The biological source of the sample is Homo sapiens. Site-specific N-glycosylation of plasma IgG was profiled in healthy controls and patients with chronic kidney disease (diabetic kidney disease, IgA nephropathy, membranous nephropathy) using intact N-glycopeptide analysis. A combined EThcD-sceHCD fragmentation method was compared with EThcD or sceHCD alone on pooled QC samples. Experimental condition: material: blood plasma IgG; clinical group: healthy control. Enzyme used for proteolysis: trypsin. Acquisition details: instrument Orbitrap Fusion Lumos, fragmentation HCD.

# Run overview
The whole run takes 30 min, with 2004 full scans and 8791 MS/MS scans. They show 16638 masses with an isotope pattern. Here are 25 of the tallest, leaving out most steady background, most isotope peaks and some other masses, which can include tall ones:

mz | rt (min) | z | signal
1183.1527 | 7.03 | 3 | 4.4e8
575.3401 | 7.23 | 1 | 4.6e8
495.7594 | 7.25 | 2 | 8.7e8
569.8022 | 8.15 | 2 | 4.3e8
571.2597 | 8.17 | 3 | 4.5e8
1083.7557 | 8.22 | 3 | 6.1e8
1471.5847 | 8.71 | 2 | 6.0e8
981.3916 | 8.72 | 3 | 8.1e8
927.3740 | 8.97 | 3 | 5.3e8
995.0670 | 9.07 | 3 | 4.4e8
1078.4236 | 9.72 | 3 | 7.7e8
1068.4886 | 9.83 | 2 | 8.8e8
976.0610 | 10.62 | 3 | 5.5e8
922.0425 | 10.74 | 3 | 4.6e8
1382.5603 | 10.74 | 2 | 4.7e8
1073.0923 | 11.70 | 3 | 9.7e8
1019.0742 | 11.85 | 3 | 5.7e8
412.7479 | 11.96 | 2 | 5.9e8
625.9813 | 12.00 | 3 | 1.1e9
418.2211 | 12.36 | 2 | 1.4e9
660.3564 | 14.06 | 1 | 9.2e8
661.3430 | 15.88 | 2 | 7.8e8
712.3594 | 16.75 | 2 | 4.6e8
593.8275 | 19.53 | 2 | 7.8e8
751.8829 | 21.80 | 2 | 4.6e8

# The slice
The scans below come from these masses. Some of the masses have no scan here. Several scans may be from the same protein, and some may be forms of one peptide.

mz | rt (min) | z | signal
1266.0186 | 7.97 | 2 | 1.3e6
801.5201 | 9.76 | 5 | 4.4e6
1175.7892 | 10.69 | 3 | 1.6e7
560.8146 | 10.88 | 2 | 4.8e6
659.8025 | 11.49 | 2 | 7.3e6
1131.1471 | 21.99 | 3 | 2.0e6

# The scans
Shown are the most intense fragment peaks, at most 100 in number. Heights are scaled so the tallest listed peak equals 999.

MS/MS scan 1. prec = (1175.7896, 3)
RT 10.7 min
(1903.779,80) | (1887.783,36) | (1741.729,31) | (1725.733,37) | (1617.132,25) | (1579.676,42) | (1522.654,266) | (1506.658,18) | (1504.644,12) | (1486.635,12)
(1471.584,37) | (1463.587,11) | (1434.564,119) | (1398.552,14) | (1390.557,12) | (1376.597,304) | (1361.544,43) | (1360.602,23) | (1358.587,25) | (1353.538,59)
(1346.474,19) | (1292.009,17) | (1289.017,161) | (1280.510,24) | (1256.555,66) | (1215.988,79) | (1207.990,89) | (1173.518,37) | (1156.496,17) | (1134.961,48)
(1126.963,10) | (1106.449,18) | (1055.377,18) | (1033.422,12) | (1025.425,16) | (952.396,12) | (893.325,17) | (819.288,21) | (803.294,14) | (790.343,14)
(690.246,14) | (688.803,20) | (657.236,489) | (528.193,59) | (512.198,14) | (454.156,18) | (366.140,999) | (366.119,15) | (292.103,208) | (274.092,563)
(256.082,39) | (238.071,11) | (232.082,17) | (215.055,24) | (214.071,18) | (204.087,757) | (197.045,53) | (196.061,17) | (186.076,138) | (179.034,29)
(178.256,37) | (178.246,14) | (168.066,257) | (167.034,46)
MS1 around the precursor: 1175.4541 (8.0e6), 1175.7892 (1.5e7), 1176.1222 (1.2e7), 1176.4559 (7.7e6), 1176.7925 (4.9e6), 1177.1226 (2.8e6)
Explained peaks: none made
Match: no confident match

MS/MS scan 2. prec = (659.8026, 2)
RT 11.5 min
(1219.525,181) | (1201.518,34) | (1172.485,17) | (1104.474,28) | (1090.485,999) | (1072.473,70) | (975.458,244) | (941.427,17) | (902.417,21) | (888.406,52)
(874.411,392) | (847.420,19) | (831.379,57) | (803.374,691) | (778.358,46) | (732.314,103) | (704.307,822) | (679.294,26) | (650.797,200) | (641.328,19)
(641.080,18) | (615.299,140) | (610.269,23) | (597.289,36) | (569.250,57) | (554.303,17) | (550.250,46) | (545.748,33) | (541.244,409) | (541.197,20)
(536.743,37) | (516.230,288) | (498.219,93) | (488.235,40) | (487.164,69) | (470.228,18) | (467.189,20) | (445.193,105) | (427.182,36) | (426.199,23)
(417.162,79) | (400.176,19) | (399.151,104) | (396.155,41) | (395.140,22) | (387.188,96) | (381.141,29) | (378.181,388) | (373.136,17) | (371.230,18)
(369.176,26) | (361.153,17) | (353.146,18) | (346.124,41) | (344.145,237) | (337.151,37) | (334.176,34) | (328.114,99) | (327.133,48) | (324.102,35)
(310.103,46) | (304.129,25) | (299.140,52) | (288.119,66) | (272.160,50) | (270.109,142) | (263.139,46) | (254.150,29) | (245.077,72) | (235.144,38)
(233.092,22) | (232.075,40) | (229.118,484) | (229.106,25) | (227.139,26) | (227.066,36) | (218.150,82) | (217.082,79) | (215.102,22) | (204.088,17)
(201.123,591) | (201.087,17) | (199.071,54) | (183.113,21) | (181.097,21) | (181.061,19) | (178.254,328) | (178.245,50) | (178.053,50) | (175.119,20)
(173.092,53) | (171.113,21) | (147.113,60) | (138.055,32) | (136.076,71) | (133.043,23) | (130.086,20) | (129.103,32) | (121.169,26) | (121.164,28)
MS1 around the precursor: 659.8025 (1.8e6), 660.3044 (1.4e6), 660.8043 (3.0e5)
Explained peaks: none made
Match: unknown

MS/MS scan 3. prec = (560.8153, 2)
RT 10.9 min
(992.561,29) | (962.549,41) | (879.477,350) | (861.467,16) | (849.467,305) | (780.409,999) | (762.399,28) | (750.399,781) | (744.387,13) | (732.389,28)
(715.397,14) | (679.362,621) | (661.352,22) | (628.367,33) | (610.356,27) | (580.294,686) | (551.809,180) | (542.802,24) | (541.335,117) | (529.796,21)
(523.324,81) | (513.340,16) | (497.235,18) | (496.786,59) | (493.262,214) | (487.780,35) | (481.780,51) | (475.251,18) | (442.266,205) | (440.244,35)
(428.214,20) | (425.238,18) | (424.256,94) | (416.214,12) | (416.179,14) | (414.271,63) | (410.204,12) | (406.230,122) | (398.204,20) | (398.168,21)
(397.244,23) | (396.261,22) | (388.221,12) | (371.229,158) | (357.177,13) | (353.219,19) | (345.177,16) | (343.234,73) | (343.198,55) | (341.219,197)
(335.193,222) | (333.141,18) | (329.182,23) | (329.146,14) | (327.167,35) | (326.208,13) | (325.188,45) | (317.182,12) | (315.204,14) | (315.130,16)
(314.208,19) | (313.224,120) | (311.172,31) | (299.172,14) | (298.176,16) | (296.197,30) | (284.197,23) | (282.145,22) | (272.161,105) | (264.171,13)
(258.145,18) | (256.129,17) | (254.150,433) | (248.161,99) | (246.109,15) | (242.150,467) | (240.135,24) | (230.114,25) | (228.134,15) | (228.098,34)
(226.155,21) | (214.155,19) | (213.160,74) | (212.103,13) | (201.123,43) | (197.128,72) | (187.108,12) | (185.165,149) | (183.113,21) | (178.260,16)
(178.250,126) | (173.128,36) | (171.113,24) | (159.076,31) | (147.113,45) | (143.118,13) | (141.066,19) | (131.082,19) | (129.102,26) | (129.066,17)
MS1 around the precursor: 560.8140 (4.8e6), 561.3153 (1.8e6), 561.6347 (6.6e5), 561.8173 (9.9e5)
Explained peaks: none made
Match: unknown

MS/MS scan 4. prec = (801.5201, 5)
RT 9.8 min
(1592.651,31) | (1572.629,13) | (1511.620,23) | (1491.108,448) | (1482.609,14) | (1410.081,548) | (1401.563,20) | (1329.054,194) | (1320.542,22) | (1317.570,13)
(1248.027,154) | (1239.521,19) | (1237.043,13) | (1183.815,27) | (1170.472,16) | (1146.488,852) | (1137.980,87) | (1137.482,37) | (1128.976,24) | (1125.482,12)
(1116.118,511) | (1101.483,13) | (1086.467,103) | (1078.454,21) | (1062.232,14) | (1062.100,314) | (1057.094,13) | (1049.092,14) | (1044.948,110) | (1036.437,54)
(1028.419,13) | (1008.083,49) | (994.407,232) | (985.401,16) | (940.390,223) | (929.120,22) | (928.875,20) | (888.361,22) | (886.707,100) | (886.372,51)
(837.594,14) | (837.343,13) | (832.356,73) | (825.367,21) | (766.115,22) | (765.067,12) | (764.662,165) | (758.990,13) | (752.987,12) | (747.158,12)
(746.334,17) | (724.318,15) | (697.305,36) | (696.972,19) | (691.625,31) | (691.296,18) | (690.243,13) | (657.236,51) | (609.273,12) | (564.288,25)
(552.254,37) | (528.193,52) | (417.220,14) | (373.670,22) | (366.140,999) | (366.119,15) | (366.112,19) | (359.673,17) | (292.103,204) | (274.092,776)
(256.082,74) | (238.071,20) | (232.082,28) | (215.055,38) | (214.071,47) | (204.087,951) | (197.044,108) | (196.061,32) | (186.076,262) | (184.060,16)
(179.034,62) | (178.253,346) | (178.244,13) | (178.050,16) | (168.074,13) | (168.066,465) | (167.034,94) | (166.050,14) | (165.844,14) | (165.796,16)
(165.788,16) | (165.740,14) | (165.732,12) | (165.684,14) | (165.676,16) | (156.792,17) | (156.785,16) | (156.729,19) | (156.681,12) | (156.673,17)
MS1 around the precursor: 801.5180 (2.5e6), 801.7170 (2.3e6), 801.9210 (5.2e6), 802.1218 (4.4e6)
Explained peaks: 417.220 y4 | 564.288 y5 | 724.318 y6 | 825.367 y7 | 985.401 y8 | 552.254 b4 | 609.273 b5 | 746.334 b6 | 373.670 b6^2+ | 168.066 HexNAc-2H2O oxonium | 186.076 HexNAc-H2O oxonium | 204.087 HexNAc oxonium | 274.092 NeuAc-H2O oxonium | 292.103 NeuAc oxonium | 366.140 HexHexNAc oxonium | 528.193 Hex2HexNAc oxonium | 657.236 HexHexNAcNeuAc oxonium | 696.972 Y0^3+ | 764.662 Y1^3+ | 832.356 Y2^3+ | 886.372 Y3^3+ | 940.390 Y4^3+ | 994.407 Y5^3+ | 1044.948 Y0^2+ | 1146.488 Y1^2+ | 1248.027 Y2^2+ | 1329.054 Y3^2+ | 1410.081 Y4^2+ | 1491.108 Y5^2+ | 697.305 Y0^3+ isotope | 886.707 Y3^3+ isotope
Match: RHEEGHMLN(HexNAc4Hex5NeuAc1)C(cam)TC(cam)FGQGR at M+1 (90%)
Source protein: Fibronectin (FN1, P02751)

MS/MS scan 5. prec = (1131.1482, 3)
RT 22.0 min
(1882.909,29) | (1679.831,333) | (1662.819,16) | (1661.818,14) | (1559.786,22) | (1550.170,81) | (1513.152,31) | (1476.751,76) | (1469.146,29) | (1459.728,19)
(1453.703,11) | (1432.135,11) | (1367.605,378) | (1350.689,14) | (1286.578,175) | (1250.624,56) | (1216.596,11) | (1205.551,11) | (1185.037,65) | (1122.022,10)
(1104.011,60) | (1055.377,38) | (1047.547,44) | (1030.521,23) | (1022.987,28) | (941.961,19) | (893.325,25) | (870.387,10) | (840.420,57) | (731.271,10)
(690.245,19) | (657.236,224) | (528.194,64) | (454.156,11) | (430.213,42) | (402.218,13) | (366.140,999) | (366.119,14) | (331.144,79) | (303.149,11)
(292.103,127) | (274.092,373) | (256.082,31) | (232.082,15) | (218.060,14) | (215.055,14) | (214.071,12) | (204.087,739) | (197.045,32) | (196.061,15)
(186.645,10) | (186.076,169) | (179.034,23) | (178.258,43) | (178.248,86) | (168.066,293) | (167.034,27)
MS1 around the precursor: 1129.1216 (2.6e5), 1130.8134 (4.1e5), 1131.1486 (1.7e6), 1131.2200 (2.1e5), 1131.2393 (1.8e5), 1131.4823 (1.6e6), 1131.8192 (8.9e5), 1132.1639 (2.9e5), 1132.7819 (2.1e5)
Explained peaks: 1047.547 y9 | 218.060 b2 | 331.144 b3 | 430.213 b4 | 1216.596 b11 | 1030.521 y9-NH3 | 303.149 a3 | 402.218 a4 | 168.066 HexNAc-2H2O oxonium | 186.076 HexNAc-H2O oxonium | 204.087 HexNAc oxonium | 274.092 NeuAc-H2O oxonium | 292.103 NeuAc oxonium | 366.140 HexHexNAc oxonium | 528.194 Hex2HexNAc oxonium | 657.236 HexHexNAcNeuAc oxonium | 840.420 Y1^2+ | 941.961 Y2^2+ | 1022.987 Y3^2+ | 1104.011 Y4^2+ | 1185.037 Y5^2+ | 1476.751 Y0 | 1679.831 Y1 | 1882.909 Y2
Match: C(cam)GLVPVLAENYN(HexNAc4Hex5NeuAc1)K at M+1 (90%)
Source protein: Serotransferrin (TF, P02787)

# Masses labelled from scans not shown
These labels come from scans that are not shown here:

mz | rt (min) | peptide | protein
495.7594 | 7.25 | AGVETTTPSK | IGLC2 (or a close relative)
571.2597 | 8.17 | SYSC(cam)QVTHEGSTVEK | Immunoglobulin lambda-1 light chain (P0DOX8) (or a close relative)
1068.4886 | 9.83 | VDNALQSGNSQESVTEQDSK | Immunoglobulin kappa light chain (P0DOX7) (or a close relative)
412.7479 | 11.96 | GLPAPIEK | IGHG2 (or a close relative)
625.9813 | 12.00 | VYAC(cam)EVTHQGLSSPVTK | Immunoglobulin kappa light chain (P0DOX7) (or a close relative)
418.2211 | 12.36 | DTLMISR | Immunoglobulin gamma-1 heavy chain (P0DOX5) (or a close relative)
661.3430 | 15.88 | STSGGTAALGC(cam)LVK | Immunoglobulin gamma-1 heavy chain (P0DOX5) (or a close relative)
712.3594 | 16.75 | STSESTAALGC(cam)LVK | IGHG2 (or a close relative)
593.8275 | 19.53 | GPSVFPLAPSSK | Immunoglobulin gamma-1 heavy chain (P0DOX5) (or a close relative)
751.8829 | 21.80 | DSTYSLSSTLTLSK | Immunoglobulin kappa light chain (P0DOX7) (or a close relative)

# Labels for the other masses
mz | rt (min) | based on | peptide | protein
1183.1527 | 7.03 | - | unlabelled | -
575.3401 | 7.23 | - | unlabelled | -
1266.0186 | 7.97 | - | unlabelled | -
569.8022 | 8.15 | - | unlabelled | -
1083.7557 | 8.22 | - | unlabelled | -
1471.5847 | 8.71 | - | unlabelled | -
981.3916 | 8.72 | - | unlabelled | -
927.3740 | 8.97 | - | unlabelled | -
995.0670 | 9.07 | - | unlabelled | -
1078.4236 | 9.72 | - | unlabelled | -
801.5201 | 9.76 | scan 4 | RHEEGHMLN(HexNAc4Hex5NeuAc1)C(cam)TC(cam)FGQGR at M+1 | FN1
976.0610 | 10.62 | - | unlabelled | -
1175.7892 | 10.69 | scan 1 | unlabelled | -
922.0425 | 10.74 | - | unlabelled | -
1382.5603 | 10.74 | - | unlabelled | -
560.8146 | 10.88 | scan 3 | unlabelled | -
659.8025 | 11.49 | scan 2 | unlabelled | -
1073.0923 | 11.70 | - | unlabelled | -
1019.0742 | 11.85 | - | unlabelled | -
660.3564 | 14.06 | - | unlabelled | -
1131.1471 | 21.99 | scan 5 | C(cam)GLVPVLAENYN(HexNAc4Hex5NeuAc1)K at M+1 | TF